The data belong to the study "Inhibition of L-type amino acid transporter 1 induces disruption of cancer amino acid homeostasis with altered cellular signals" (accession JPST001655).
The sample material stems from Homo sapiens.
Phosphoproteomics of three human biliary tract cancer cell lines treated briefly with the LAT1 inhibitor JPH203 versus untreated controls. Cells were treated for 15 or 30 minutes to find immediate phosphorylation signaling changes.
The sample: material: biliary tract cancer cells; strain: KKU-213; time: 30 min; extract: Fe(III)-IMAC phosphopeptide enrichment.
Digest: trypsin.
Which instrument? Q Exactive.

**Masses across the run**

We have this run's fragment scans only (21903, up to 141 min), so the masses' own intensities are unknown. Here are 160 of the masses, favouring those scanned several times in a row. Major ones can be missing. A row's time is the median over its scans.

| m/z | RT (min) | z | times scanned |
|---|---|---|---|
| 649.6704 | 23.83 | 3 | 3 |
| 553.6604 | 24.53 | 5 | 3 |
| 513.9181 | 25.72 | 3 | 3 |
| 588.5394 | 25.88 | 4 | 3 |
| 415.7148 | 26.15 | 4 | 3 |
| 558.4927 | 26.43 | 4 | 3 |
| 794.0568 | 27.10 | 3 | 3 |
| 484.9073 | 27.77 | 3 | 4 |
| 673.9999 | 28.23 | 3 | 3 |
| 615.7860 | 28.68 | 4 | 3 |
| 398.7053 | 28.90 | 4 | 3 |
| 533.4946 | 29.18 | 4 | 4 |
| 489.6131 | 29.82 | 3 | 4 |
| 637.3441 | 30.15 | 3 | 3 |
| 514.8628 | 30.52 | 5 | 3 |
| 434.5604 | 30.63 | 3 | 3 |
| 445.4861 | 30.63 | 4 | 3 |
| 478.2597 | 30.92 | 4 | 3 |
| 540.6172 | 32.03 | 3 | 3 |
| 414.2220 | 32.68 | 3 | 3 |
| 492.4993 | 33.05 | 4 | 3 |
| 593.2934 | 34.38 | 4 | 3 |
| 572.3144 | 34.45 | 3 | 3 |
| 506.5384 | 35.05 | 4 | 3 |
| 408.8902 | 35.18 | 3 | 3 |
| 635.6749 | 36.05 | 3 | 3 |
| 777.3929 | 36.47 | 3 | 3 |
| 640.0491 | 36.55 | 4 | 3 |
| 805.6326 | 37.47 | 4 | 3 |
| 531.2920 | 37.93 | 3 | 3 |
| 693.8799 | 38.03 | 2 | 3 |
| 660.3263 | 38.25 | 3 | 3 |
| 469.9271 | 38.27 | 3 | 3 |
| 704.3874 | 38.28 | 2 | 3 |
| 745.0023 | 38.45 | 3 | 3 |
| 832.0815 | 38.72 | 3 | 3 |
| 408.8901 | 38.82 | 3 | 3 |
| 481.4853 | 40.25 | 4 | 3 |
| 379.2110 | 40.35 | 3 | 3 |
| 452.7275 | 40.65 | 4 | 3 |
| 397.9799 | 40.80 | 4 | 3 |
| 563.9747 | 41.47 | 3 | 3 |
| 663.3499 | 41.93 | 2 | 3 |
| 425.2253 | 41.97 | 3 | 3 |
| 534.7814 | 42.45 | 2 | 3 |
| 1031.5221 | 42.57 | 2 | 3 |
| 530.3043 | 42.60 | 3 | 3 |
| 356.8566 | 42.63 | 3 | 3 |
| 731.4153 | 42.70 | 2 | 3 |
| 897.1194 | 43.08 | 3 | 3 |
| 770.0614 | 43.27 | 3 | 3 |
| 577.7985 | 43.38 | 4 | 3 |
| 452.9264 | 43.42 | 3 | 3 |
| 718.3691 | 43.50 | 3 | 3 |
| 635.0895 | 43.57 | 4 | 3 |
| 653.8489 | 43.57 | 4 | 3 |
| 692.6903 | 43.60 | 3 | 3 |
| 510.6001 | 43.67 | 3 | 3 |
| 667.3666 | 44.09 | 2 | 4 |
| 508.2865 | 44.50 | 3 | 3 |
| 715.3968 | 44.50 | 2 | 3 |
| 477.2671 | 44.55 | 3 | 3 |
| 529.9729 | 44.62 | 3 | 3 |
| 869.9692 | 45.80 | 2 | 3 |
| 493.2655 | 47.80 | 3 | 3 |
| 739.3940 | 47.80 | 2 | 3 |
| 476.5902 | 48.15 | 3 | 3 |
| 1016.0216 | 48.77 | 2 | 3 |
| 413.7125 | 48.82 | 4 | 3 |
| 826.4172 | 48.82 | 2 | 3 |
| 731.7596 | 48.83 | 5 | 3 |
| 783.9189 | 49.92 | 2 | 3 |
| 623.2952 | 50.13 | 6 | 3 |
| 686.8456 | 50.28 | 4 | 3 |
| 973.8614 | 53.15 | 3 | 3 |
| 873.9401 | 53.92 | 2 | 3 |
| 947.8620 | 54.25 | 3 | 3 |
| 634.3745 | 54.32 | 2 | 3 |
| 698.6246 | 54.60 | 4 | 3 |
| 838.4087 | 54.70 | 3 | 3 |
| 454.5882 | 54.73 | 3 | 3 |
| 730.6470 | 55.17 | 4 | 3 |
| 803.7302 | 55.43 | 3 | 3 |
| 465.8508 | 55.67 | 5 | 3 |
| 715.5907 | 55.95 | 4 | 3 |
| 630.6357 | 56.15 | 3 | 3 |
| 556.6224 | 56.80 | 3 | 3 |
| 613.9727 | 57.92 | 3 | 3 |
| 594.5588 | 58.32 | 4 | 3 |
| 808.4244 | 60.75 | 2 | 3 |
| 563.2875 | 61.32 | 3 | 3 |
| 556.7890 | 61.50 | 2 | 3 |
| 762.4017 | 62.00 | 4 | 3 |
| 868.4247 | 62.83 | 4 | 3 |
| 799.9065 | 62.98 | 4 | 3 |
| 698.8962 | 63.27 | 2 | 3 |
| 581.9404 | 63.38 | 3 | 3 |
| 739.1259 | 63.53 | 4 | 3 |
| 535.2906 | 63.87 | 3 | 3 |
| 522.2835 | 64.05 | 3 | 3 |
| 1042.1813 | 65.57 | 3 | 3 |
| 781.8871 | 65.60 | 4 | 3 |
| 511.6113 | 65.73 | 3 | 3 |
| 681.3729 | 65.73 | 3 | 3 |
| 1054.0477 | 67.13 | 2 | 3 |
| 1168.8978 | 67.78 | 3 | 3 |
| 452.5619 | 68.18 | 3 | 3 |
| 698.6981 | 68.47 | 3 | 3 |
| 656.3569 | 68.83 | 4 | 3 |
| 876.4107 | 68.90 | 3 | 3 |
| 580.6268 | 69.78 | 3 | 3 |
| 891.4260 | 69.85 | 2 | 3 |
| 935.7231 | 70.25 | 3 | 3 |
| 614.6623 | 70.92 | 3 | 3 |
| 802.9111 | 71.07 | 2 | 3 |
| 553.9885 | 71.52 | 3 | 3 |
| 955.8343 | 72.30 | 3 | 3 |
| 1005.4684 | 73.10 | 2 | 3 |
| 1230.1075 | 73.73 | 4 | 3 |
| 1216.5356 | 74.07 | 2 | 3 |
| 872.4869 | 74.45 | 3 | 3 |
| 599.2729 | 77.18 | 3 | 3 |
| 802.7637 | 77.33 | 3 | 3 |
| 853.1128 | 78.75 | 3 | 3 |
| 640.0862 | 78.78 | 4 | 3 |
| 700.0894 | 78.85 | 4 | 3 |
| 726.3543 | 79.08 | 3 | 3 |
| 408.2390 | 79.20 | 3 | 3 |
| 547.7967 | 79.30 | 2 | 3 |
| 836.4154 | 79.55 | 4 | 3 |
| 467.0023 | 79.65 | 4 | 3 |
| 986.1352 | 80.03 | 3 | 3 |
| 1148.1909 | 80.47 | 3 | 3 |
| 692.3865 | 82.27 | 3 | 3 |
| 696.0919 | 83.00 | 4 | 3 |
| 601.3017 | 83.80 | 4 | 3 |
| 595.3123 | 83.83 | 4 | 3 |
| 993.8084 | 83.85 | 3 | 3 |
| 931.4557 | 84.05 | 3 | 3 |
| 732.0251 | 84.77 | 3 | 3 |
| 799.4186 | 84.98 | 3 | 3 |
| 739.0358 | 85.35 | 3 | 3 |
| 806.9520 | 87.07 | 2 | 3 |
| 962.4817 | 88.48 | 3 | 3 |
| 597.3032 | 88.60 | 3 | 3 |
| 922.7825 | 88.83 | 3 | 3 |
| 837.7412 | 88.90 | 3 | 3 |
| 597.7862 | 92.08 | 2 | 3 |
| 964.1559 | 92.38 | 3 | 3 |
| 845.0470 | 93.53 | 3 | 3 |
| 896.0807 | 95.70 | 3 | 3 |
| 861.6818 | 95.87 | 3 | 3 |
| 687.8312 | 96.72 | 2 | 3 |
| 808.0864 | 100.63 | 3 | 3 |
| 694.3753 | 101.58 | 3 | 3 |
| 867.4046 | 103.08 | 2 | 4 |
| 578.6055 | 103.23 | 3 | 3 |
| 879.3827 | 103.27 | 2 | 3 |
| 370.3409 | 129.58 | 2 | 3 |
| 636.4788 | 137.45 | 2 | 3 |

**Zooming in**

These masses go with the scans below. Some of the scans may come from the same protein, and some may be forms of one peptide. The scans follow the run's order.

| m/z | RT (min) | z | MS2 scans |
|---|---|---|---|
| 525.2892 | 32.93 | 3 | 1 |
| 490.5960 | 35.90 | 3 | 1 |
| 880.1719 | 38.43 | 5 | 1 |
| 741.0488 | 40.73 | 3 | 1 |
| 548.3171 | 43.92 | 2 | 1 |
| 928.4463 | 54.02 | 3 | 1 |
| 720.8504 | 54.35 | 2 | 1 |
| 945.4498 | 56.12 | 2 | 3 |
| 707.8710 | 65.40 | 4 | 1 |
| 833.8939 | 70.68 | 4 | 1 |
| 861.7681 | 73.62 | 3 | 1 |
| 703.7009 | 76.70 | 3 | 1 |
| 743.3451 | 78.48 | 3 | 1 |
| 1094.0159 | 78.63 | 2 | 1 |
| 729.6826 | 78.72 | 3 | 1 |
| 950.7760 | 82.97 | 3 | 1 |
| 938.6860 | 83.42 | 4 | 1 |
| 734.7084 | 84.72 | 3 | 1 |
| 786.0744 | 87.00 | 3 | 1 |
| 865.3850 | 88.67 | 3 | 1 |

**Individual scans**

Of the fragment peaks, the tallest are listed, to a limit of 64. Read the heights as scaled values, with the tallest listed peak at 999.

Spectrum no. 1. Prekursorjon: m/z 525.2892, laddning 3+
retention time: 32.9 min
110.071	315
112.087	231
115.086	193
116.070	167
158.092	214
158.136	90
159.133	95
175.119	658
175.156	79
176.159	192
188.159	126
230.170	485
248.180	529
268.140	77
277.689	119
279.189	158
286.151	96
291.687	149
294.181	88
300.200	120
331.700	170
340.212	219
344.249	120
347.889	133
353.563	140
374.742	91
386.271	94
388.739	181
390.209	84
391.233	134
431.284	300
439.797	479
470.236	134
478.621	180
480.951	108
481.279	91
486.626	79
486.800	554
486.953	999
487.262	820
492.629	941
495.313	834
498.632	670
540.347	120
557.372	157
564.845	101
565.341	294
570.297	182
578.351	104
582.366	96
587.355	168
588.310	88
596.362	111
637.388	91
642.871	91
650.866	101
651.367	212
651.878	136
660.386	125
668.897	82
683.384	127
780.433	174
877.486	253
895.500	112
Possible identities:
  (tmt)-RGRPPLT(ph)PSQR [very strong]
Marked peaks: y1 (175.119), y3 (390.209), y4 (487.262), b1 (386.271), b3^2 (300.200), y1-NH3 (158.092), y2-NH3 (286.151), y4-NH3 (470.236), y5-H3PO4 (570.297), y6-H3PO4 (683.384), y7-H3PO4 (780.433), y8-H3PO4 (877.486), b3-NH3 (582.366), b3-NH3^2 (291.687), b4-NH3^2 (340.212), b5-NH3^2 (388.739), b7-H3PO4^2 (495.313), b9-H3PO4^2 (587.355), precursor-H3PO4^3 (492.629), Imm-R-NH3 (112.087), cleaved tag (230.170)

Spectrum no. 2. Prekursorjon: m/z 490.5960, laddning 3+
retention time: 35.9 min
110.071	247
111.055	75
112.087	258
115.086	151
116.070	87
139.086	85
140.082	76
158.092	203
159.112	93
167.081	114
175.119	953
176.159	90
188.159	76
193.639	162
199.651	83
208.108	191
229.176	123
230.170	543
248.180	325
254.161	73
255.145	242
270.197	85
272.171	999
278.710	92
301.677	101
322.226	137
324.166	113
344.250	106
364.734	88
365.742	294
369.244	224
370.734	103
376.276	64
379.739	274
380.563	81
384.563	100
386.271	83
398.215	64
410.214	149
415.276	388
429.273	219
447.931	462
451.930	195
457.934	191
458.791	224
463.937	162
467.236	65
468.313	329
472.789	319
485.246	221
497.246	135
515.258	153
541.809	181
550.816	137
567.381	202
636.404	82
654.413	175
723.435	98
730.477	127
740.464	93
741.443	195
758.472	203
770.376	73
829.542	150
Possible identities:
  (tmt)-RVVSSVSSS(ph)PR [strong]
Marked peaks: y1 (175.119), y2 (272.171), b1 (386.271), b1^2 (193.639), b5 (758.472), b5^2 (379.739), b6^2 (429.273), b7^2 (472.789), y1-NH3 (158.092), y2-H2O (254.161), y2-NH3 (255.145), y5-H3PO4 (515.258), b2-NH3 (468.313), b3-NH3 (567.381), b4-NH3 (654.413), b5-H2O (740.464), b5-NH3 (741.443), b5-H2O^2 (370.734), b9-H3PO4^2 (550.816), a5 (730.477), precursor-H3PO4^3 (457.934), Imm-R-NH3 (112.087), cleaved tag (230.170)

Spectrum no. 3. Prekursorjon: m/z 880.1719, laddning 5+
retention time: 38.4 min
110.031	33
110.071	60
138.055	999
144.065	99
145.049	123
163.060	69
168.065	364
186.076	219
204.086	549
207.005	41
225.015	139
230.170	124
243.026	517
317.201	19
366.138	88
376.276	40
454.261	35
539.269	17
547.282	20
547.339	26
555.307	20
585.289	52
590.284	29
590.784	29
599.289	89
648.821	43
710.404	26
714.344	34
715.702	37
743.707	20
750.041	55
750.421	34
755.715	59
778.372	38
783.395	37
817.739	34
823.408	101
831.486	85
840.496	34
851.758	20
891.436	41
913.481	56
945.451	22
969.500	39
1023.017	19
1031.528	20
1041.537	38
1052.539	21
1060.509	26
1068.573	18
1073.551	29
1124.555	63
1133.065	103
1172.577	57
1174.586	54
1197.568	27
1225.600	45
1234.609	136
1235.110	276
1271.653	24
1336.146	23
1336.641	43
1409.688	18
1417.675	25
Possible identities:
  (tmt)-SHTNTSHVMQYGNK(tmt) carrying about 2335 Da of N-glycan of unsettled composition [strong]
Marked peaks: y1 (376.276), y3 (547.339), y4 (710.404), y6 (969.500), y7 (1068.573), b1 (317.201), b2 (454.261), b3 (555.307), b8^2 (547.282), oxonium HexNAc fragment (138.055), oxonium HexNAc fragment (144.065), oxonium HexNAc-2H2O (168.065), oxonium HexNAc-H2O (186.076), oxonium HexNAc (204.086), oxonium HexHexNAc (366.138), Y1^3 (755.715), Y2^3 (823.408), Y0^2 (1031.528), Y1^2 (1133.065), Y2^2 (1234.609), Imm-H (110.071), cleaved tag (230.170), Y2^2 isotope (1235.110)

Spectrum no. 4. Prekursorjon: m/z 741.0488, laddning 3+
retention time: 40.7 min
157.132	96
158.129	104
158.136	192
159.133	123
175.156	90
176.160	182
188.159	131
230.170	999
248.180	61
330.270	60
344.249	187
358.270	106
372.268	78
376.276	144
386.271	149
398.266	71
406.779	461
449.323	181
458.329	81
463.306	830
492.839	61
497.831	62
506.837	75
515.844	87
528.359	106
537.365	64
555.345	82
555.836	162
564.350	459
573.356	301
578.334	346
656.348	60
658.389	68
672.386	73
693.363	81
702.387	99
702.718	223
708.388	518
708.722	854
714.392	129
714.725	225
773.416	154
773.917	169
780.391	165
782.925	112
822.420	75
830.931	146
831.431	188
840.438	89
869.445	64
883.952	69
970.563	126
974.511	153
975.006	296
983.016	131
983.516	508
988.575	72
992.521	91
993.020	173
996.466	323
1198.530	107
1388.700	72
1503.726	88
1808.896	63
Possible identities:
  (tmt)-RK(tmt)S(ph)LSDSESDDSK(tmt) [strong]
Marked peaks: y1 (376.276), y2 (463.306), y3 (578.334), y4 (693.363), y5 (780.391), y7 (996.466), y9 (1198.530), b1 (386.271), b2^2 (372.268), y12-H3PO4^2 (869.445), b3-H3PO4^2 (406.779), b5-H3PO4^2 (506.837), b6-H3PO4^2 (564.350), b8-H3PO4^2 (672.386), b10-H3PO4^2 (773.416), b11-H3PO4^2 (830.931), a1 (358.270), precursor-H3PO4^3 (708.388), cleaved tag (230.170), precursor-H3PO4^3 isotope (708.722), b10-H3PO4^2 isotope (773.917), b11-H3PO4^2 isotope (831.431)

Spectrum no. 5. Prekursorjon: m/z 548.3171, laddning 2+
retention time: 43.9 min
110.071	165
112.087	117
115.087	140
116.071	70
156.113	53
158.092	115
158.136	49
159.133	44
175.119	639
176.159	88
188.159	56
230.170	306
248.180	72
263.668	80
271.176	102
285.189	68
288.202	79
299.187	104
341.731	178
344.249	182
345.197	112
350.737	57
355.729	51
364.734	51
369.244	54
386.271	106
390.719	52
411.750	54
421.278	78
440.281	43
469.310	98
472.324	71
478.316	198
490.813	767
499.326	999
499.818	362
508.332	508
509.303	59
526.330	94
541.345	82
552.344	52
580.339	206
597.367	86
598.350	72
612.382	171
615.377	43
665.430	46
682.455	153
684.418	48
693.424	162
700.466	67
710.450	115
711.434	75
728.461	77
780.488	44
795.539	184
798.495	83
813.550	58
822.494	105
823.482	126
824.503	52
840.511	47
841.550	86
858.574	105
Possible identities:
  (tmt)-RAS(ph)AILR [very strong]
Marked peaks: y1 (175.119), y2 (288.202), y4 (472.324), b1 (386.271), y1-NH3 (158.092), y2-NH3 (271.176), y5-H3PO4 (541.345), y6-H3PO4 (612.382), b2-NH3 (440.281), b3-H3PO4 (526.330), b4-H3PO4 (597.367), b4-H3PO4^2 (299.187), b5-H3PO4 (710.450), b5-H3PO4^2 (355.729), precursor-H3PO4^2 (499.326), Imm-R-NH3 (112.087), cleaved tag (230.170)

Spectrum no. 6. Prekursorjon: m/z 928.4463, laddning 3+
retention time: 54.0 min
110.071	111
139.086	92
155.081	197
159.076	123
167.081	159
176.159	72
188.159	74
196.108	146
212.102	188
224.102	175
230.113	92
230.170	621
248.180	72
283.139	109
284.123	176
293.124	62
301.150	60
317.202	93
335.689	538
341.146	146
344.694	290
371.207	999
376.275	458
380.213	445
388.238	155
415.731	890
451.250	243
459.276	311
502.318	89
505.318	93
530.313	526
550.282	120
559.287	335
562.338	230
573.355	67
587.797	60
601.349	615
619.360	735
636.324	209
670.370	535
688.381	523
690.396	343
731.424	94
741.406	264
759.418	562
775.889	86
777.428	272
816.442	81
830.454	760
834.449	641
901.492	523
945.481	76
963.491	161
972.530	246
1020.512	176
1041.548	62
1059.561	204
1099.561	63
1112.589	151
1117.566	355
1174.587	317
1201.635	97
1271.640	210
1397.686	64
Possible identities:
  (tmt)-SAAAASAAAASAASGS(ph)PGPGEGSAGGEK(tmt) [moderate]
  (tmt)-SAAAASAAAASAAS(ph)GSPGPGEGSAGGEK(tmt) [very weak]
Too few site-determining ions to place the modification firmly.
Marked peaks for the leading candidate: y1 (376.275), y2 (505.318), y3 (562.338), y4 (619.360), y5 (690.396), y6 (777.428), y7 (834.449), y8 (963.491), y9 (1020.512), y10 (1117.566), y10^2 (559.287), y11 (1174.587), y11^2 (587.797), y12 (1271.640), y12^2 (636.324), b1 (317.202), b2 (388.238), b3 (459.276), b4 (530.313), b5 (601.349), b6 (688.381), b7 (759.418), b8 (830.454), b9 (901.492), b10 (972.530), b11 (1059.561), b13 (1201.635), y6-H2O^2 (380.213), y7-H2O (816.442), y8-H2O (945.481), y10-H2O (1099.561), y10-H2O^2 (550.282), y14-H3PO4 (1397.686), b6-H2O (670.370), b7-H2O (741.406), b11-H2O (1041.548), b12-H2O (1112.589), a4 (502.318), a5 (573.355), a7 (731.424), internal-PG (155.081), internal-AS (159.076), internal-GPG (212.102), internal-AAS (230.113), internal-PGE (284.123), internal-AAAS (301.150), internal-GPGE (341.146), cleaved tag (230.170)

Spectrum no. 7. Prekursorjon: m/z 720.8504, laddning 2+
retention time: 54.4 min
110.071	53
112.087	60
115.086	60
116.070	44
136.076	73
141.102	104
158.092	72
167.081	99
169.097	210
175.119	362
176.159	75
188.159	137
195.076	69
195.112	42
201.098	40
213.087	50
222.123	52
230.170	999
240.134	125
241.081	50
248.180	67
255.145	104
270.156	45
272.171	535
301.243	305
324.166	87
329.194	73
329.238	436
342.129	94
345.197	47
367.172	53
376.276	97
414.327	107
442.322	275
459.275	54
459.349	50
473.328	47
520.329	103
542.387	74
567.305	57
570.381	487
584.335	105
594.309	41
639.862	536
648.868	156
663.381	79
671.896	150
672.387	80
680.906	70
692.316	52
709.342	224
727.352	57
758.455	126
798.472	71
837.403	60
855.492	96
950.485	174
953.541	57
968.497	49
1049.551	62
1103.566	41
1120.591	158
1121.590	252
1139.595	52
Possible identities:
  (tmt)-VIQPMGM(ox)S(ph)PR [strong]
Marked peaks: y1 (175.119), y2 (272.171), b1 (329.238), b2 (442.322), b3 (570.381), b5 (798.472), b6 (855.492), y1-NH3 (158.092), y2-NH3 (255.145), a1 (301.243), a2 (414.327), a3 (542.387), Imm-R-NH3 (112.087), cleaved tag (230.170)

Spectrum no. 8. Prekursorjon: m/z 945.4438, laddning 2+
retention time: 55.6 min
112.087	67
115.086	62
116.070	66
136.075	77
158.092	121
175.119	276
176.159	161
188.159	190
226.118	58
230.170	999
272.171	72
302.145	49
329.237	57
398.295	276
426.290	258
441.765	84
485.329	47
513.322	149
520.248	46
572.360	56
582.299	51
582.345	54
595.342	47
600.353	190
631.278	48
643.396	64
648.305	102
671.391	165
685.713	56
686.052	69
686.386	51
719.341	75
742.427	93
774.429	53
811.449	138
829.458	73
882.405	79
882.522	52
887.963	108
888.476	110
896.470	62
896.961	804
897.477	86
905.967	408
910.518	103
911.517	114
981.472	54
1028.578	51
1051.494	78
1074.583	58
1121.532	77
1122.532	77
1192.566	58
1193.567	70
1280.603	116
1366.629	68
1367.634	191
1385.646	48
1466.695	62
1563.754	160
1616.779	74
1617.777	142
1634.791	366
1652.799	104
Possible identities: no reliable match

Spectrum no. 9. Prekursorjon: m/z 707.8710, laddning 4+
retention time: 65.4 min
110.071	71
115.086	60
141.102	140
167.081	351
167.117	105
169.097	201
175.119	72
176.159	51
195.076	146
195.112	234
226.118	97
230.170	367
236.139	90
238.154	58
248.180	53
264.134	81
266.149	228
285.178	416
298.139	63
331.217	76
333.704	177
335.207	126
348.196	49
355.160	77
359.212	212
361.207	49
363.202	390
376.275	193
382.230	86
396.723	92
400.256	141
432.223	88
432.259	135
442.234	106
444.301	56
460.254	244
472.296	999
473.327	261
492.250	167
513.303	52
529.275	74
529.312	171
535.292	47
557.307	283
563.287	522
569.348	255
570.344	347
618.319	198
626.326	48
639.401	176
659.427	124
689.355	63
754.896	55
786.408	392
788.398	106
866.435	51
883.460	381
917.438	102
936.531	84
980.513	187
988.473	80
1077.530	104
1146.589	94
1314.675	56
Possible identities:
  (tmt)-ELPPPPPAPPPPPAPS(ph)PPPAPATSSR [strong]
Marked peaks: y1 (175.119), y6 (618.319), y7 (689.355), y8 (786.408), y9 (883.460), y9^2 (442.234), y10 (980.513), b1 (359.212), b2 (472.296), b3 (569.348), y4-H2O (432.223), y9-NH3 (866.435), y12-H3PO4 (1146.589), y14-H3PO4 (1314.675), y16-H3PO4^2 (754.896), a1 (331.217), a2 (444.301), internal-PPA (266.149), internal-PPPA (363.202), internal-PPPPA (460.254), internal-PPPPPA (557.307), cleaved tag (230.170)

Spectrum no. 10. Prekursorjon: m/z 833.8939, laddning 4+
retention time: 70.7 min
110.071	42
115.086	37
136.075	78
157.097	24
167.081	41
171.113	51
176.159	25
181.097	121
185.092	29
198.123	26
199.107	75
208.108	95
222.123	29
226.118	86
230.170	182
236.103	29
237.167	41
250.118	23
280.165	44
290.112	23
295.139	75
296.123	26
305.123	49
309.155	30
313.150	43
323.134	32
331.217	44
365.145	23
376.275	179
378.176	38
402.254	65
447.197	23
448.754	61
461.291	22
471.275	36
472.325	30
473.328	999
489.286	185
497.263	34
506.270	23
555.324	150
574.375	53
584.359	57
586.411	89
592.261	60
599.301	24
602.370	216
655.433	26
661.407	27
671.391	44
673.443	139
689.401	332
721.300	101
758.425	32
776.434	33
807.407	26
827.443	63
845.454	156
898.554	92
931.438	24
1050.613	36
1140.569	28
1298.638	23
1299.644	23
Possible identities:
  (tmt)-HHC(cam)AADTPASWMHARHGSSRC(cam)TDPK(tmt) at M+1 [weak]
Marked peaks: y1 (376.275), y2 (473.328), y2^2 (237.167), y4 (689.401), y4-H2O (671.391), Imm-H (110.071), cleaved tag (230.170)

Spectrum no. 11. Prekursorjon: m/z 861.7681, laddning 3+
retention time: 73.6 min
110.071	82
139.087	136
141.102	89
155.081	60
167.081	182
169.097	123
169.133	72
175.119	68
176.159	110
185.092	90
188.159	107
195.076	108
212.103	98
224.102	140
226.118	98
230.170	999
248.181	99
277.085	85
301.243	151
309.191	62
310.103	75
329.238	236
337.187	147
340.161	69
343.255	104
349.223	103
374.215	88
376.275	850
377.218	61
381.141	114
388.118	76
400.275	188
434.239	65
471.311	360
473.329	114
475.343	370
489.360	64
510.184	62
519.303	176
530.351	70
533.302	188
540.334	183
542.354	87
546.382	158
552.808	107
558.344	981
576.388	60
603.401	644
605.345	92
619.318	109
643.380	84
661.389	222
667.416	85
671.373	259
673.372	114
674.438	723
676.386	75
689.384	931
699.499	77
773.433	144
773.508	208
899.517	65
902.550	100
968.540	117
Possible identities:
  (tmt)-VAASMPLS(ph)PGGQM(ox)EEVAGAVK(tmt) [very strong]
Marked peaks: y1 (376.275), y2 (475.343), y3 (546.382), y4 (603.401), y5 (674.438), y6 (773.508), y7 (902.550), b1 (329.238), b2 (400.275), b3 (471.311), b4 (558.344), b5 (689.384), b7 (899.517), b4-H2O (540.334), b5-H2O (671.373), b8-H3PO4 (968.540), a1 (301.243), a4 (530.351), a5 (661.389), internal-PG (155.081), internal-PGG (212.103), internal-M(ox)E (277.085), internal-PGGQ (340.161), cleaved tag (230.170)

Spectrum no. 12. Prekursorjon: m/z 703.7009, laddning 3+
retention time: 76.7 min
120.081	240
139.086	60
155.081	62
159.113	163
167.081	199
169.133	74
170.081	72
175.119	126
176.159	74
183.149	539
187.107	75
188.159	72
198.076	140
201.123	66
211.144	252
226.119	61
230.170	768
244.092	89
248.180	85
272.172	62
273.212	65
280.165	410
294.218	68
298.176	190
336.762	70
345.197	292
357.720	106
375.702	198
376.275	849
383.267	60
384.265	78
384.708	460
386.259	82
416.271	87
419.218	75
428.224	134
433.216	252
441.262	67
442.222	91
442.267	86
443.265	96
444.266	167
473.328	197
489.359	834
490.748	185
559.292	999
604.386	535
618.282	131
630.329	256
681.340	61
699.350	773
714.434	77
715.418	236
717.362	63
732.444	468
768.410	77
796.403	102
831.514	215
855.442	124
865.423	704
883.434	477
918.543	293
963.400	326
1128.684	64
Possible identities:
  (tmt)-DVDAS(ph)PSPLSVQDLK(tmt) [moderate]
  (tmt)-DVDASPS(ph)PLSVQDLK(tmt) [very weak]
Too few site-determining ions to place the modification firmly.
Marked peaks for the leading candidate: y1 (376.275), y2 (489.359), y3 (604.386), y4 (732.444), y5 (831.514), y6 (918.543), y8 (1128.684), b1 (345.197), b2 (444.266), b3 (559.292), b4 (630.329), y4-H2O (714.434), y4-NH3 (715.418), y4-H2O^2 (357.720), b5-H3PO4 (699.350), b6-H3PO4 (796.403), b7-H3PO4 (883.434), b7-H2O (963.400), a2 (416.271), internal-SV-CO (159.113), internal-PL-CO (183.149), internal-SV (187.107), internal-LS (201.123), internal-PL (211.144), internal-QD (244.092), internal-SPL-H2O (280.165), internal-SPL (298.176), cleaved tag (230.170)

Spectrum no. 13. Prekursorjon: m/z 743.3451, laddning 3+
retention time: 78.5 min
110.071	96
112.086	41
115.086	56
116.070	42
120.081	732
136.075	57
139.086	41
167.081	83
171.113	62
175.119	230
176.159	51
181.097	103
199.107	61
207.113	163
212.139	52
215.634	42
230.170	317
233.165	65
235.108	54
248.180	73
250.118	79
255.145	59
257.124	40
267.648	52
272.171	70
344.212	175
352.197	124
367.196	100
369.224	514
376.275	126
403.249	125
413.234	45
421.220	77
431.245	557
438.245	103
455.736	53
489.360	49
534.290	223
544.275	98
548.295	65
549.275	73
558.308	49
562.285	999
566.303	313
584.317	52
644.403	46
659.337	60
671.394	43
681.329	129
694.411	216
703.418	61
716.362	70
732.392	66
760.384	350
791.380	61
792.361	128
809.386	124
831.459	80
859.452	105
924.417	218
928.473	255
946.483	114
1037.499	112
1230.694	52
Possible identities:
  (tmt)-NSMPTVSFLDQDQS(ph)PPR [very strong]
Marked peaks: y1 (175.119), y2 (272.171), y3 (369.224), b1 (344.212), b2 (431.245), b3 (562.285), b4 (659.337), b5 (760.384), b6 (859.452), b7 (946.483), y2-NH3 (255.145), y3-NH3 (352.197), y4-H3PO4 (438.245), y5-H3PO4 (566.303), y6-H3PO4 (681.329), y7-H3PO4 (809.386), y8-H3PO4 (924.417), y9-H3PO4 (1037.499), b2-H2O (413.234), b3-H2O (544.275), b7-H2O (928.473), a2 (403.249), a3 (534.290), a5 (732.392), a6 (831.459), internal-PT-CO (171.113), internal-PT-H2O (181.097), internal-PT (199.107), internal-SF-CO (207.113), internal-SF (235.108), Imm-R-NH3 (112.086), Imm-F (120.081), cleaved tag (230.170)

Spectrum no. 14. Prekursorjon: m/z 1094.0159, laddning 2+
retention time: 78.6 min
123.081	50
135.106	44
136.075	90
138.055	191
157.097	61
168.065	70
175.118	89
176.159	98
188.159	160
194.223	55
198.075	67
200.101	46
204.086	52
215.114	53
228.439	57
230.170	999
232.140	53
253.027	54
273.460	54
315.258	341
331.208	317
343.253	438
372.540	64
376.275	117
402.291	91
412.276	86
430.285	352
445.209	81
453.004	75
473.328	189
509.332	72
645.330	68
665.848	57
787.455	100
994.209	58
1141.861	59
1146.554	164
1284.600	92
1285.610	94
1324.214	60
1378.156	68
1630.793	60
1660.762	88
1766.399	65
Possible identities:
  (tmt)-LSPPYSS(ph)PQEFAQDVGR [moderate]
  (tmt)-LSPPYS(ph)SPQEFAQDVGR [very weak]
Too few site-determining ions to place the modification firmly.
Marked peaks for the leading candidate: y1 (175.118), y2 (232.140), y3 (331.208), y6 (645.330), y10 (1146.554), b1 (343.253), b2 (430.285), b5 (787.455), y2-NH3 (215.114), b2-H2O (412.276), b3-H2O (509.332), a1 (315.258), a2 (402.291), internal-VG (157.097), internal-AQ (200.101), internal-SPPY (445.209), Imm-Y (136.075), cleaved tag (230.170)

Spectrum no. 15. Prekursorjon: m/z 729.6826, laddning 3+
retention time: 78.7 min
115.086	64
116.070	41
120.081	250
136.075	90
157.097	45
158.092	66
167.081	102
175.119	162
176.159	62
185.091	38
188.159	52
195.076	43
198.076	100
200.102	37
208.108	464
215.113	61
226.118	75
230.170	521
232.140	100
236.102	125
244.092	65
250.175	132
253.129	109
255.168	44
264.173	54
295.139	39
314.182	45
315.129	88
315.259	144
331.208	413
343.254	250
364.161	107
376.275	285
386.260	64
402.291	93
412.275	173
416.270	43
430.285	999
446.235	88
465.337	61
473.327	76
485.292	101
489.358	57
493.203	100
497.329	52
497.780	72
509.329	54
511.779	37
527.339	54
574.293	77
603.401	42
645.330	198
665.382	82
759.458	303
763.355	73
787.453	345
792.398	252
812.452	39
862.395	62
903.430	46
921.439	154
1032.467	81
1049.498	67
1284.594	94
Possible identities:
  (tmt)-LSPPYSS(ph)PQEFAQDVGR [moderate]
  (tmt)-LSPPYS(ph)SPQEFAQDVGR [very weak]
Too few site-determining ions to place the modification firmly.
Marked peaks for the leading candidate: y1 (175.119), y2 (232.140), y3 (331.208), y4 (446.235), y5 (574.293), y6 (645.330), y7 (792.398), y8 (921.439), y9 (1049.498), b1 (343.254), b2 (430.285), b3 (527.339), b5 (787.453), y1-NH3 (158.092), y2-NH3 (215.113), y3-NH3 (314.182), y8-H2O (903.430), y9-NH3 (1032.467), b2-H2O (412.275), b3-H2O (509.329), a1 (315.259), a2 (402.291), a5 (759.458), internal-VG (157.097), internal-SP-H2O (167.081), internal-SP (185.091), internal-AQ (200.102), internal-PQ (226.118), internal-QD (244.092), internal-AQD (315.129), Imm-F (120.081), Imm-Y (136.075), cleaved tag (230.170)

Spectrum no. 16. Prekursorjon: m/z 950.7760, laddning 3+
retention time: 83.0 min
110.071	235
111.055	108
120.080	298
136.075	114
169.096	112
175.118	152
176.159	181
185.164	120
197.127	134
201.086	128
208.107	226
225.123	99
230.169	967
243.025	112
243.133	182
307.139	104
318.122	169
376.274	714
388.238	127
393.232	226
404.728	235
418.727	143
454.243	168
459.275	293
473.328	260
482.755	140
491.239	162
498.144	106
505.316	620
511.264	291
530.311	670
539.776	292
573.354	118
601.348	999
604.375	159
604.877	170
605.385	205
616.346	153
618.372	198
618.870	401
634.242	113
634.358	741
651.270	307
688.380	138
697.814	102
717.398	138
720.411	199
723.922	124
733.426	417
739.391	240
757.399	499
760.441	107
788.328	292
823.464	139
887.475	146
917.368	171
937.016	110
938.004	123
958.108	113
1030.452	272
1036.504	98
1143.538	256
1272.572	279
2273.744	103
Possible identities:
  (tmt)-ASAAASS(ph)PAGGGAEALELLEHC(cam)GVC(cam)R [very strong]
Marked peaks: y1 (175.118), y4 (491.239), y5 (651.270), y6 (788.328), y7 (917.368), y8 (1030.452), y9 (1143.538), y10 (1272.572), b2 (388.238), b3 (459.275), b4 (530.311), b5 (601.348), b6 (688.380), y2-NH3 (318.122), y5-NH3 (634.242), b7-H3PO4 (757.399), a5 (573.354), Imm-H (110.071), cleaved tag (230.169)

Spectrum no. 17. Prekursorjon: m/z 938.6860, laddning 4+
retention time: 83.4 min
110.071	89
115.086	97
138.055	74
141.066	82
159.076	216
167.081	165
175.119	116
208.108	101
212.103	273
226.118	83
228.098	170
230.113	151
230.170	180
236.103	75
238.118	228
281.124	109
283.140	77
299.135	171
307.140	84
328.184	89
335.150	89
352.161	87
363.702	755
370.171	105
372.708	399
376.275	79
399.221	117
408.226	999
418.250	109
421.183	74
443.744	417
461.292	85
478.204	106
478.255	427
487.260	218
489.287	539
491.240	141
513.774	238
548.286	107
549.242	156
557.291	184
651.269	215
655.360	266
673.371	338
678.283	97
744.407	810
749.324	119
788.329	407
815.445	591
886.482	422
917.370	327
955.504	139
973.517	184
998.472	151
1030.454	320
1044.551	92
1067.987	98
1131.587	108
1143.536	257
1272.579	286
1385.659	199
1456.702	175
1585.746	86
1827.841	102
Against scan 16, this peptide measures about 901.41 Da heavier. Recurring here: that scan's y1, y4, y5, y6, y7, y8, y9 and y10.
Possible identities:
  (tmt)-STAPSAAASASASAAASS(ph)PAGGGAEALELLEHC(cam)GVC(cam)R [weak]
  (tmt)-STAPSAAASASAS(ph)AAASSPAGGGAEALELLEHC(cam)GVC(cam)R [very weak]
  (tmt)-STAPSAAASAS(ph)ASAAASSPAGGGAEALELLEHC(cam)GVC(cam)R [very weak]
  (tmt)-STAPSAAASASASAAAS(ph)SPAGGGAEALELLEHC(cam)GVC(cam)R [very weak]
Too few site-determining ions to place the modification firmly.
Marked peaks for the leading candidate: y1 (175.119), y2 (335.150), y4 (491.240), y5 (651.269), y6 (788.329), y7 (917.370), y8 (1030.454), y9 (1143.536), y10 (1272.579), y11 (1385.659), y12 (1456.702), y13 (1585.746), y17 (1827.841), y19^2 (998.472), b2 (418.250), b3 (489.287), b5 (673.371), b6 (744.407), b7 (815.445), b8 (886.482), b9 (973.517), b10 (1044.551), b11 (1131.587), b5-H2O (655.360), b9-H2O (955.504), a3 (461.292), internal-SA-H2O (141.066), internal-SA (159.076), internal-SAA-H2O (212.103), internal-PAG (226.118), internal-SAA (230.113), internal-PAGG (283.140), Imm-H (110.071), cleaved tag (230.170)

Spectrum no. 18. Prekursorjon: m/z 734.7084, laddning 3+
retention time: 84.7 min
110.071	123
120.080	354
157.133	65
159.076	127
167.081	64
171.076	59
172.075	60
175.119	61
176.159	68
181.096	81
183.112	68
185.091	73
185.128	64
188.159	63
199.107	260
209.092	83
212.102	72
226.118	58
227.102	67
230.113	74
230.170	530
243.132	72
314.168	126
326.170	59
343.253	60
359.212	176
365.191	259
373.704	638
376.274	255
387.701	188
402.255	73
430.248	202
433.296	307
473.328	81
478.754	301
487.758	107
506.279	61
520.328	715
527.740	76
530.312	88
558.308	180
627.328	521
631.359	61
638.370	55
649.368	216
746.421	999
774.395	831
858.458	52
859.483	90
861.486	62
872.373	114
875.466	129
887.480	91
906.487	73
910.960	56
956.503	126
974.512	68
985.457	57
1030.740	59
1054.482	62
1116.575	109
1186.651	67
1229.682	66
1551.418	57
Possible identities:
  (tmt)-EAQS(ph)FISAAIEPESGK(tmt) [very strong]
Marked peaks: y1 (376.274), y2 (433.296), y3 (520.328), y4 (649.368), y5 (746.421), y6 (875.466), b1 (359.212), b2 (430.248), b3 (558.308), b5 (872.373), b6 (985.457), y4-H2O (631.359), b4-H3PO4 (627.328), b5-H3PO4 (774.395), b6-H3PO4 (887.480), b7-H3PO4 (974.512), b7-H2O (1054.482), a2 (402.255), a3 (530.312), internal-AI-CO (157.133), internal-SA (159.076), internal-AI (185.128), internal-EP-CO (199.107), internal-EP-H2O (209.092), internal-SAA-H2O (212.102), internal-EP (227.102), internal-SAA (230.113), internal-IE (243.132), internal-AIE (314.168), Imm-F (120.080), cleaved tag (230.170)

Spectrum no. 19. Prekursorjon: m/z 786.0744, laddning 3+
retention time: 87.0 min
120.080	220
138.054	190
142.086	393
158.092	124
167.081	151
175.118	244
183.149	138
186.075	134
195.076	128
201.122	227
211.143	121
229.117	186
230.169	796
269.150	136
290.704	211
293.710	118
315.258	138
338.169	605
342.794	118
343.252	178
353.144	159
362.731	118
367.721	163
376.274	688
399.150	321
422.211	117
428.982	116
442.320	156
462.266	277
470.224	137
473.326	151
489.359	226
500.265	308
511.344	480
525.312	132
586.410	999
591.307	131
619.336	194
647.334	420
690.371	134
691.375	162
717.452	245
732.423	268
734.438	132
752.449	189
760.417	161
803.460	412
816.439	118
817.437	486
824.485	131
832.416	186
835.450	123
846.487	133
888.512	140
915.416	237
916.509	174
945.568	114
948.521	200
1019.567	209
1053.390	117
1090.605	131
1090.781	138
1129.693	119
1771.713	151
Possible identities:
  (tmt)-SNS(ph)FIGVPNGEVEMPLK(tmt) [strong]
  (tmt)-S(ph)NSFIGVPNGEVEMPLK(tmt) [very weak]
Too few site-determining ions to place the modification firmly.
Marked peaks for the leading candidate: y1 (376.274), y2 (489.359), y3 (586.410), y3^2 (293.710), y4 (717.452), y5 (846.487), y6 (945.568), b6 (915.416), b3-H3PO4 (500.265), b4-H3PO4 (647.334), b5-H3PO4 (760.417), b6-H3PO4 (817.437), b7-H3PO4 (916.509), Imm-F (120.080), cleaved tag (230.169)

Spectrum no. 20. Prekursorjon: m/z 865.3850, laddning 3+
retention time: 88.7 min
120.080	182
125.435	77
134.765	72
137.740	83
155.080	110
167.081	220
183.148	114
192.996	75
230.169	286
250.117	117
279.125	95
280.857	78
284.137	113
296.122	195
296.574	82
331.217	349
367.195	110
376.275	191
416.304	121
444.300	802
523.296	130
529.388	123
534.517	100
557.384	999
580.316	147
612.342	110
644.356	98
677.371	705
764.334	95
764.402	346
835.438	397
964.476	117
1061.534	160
Possible identities:
  (tmt)-TLLPWDS(ph)DES(ph)PEASPGPPGPR [very strong]
Marked peaks: y5 (523.296), y6 (580.316), y7 (677.371), y8 (764.402), y9 (835.438), y10 (964.476), y11 (1061.534), b1 (331.217), b2 (444.300), b3 (557.384), a2 (416.304), a3 (529.388), internal-PG (155.080), internal-PW (284.137), cleaved tag (230.169)

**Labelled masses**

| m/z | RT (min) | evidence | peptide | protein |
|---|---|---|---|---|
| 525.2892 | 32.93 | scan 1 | (tmt)-RGRPPLT(ph)PSQR | KMT2B |
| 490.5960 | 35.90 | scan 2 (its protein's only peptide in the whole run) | (tmt)-RVVSSVSSS(ph)PR | KDM5A (rests on one peptide) |
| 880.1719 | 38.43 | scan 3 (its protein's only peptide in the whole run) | (tmt)-SHTNTSHVMQYGNK(tmt) with an N-glycan of about 2335 Da, composition not settled | LGMN (rests on one peptide) |
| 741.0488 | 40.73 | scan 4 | (tmt)-RK(tmt)S(ph)LSDSESDDSK(tmt) | CBX3 |
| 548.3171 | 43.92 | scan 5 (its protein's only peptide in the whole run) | (tmt)-RAS(ph)AILR | RPL28 (rests on one peptide) |
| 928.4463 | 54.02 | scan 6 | (tmt)-SAAAASAAAASAASGS(ph)PGPGEGSAGGEK(tmt) (site uncertain) | TRIM28 |
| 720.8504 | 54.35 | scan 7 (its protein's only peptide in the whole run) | (tmt)-VIQPMGM(ox)S(ph)PR | RIC8A (rests on one peptide) |
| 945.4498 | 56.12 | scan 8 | unknown | - |
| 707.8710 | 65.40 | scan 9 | (tmt)-ELPPPPPAPPPPPAPS(ph)PPPAPATSSR | KMT2B |
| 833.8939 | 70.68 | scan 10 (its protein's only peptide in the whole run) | (tmt)-HHC(cam)AADTPASWMHARHGSSRC(cam)TDPK(tmt) at M+1 (uncertain) | PLXNA1, if the peptide is right (rests on one peptide) |
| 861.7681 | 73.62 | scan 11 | (tmt)-VAASMPLS(ph)PGGQM(ox)EEVAGAVK(tmt) | KMT2B |
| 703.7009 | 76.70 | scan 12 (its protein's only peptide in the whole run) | (tmt)-DVDAS(ph)PSPLSVQDLK(tmt) (site uncertain) | SUGP1 (rests on one peptide) |
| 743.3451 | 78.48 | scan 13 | (tmt)-NSMPTVSFLDQDQS(ph)PPR | ARHGAP32 |
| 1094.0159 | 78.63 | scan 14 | (tmt)-LSPPYSS(ph)PQEFAQDVGR (site uncertain) | TRIM28 |
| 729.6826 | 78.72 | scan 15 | (tmt)-LSPPYSS(ph)PQEFAQDVGR (site uncertain) | TRIM28 |
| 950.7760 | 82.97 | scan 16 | (tmt)-ASAAASS(ph)PAGGGAEALELLEHC(cam)GVC(cam)R | TRIM28 |
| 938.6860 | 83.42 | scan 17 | (tmt)-STAPSAAASASASAAASS(ph)PAGGGAEALELLEHC(cam)GVC(cam)R (site uncertain) | TRIM28 |
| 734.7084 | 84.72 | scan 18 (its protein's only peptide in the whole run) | (tmt)-EAQS(ph)FISAAIEPESGK(tmt) | SREK1 (rests on one peptide) |
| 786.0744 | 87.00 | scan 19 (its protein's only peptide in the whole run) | (tmt)-SNS(ph)FIGVPNGEVEMPLK(tmt) (site uncertain) | TDRD3 (rests on one peptide) |
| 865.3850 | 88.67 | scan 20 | (tmt)-TLLPWDS(ph)DES(ph)PEASPGPPGPR | KMT2B |

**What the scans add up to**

- Scans 1, 9, 11 and 20: 4 peptides of Histone-lysine N-methyltransferase 2B (KMT2B, Q9UMN6). These scans cover residues 469-479, 617-642, 814-834 and 1026-1046 of its 2715 residues.
- Scans 6, 14, 15, 16 and 17: 4 peptides of Transcription intermediary factor 1-beta (TRIM28, Q13263). These scans cover residues 4-31, 33-69 and 751-767 of its 835 residues.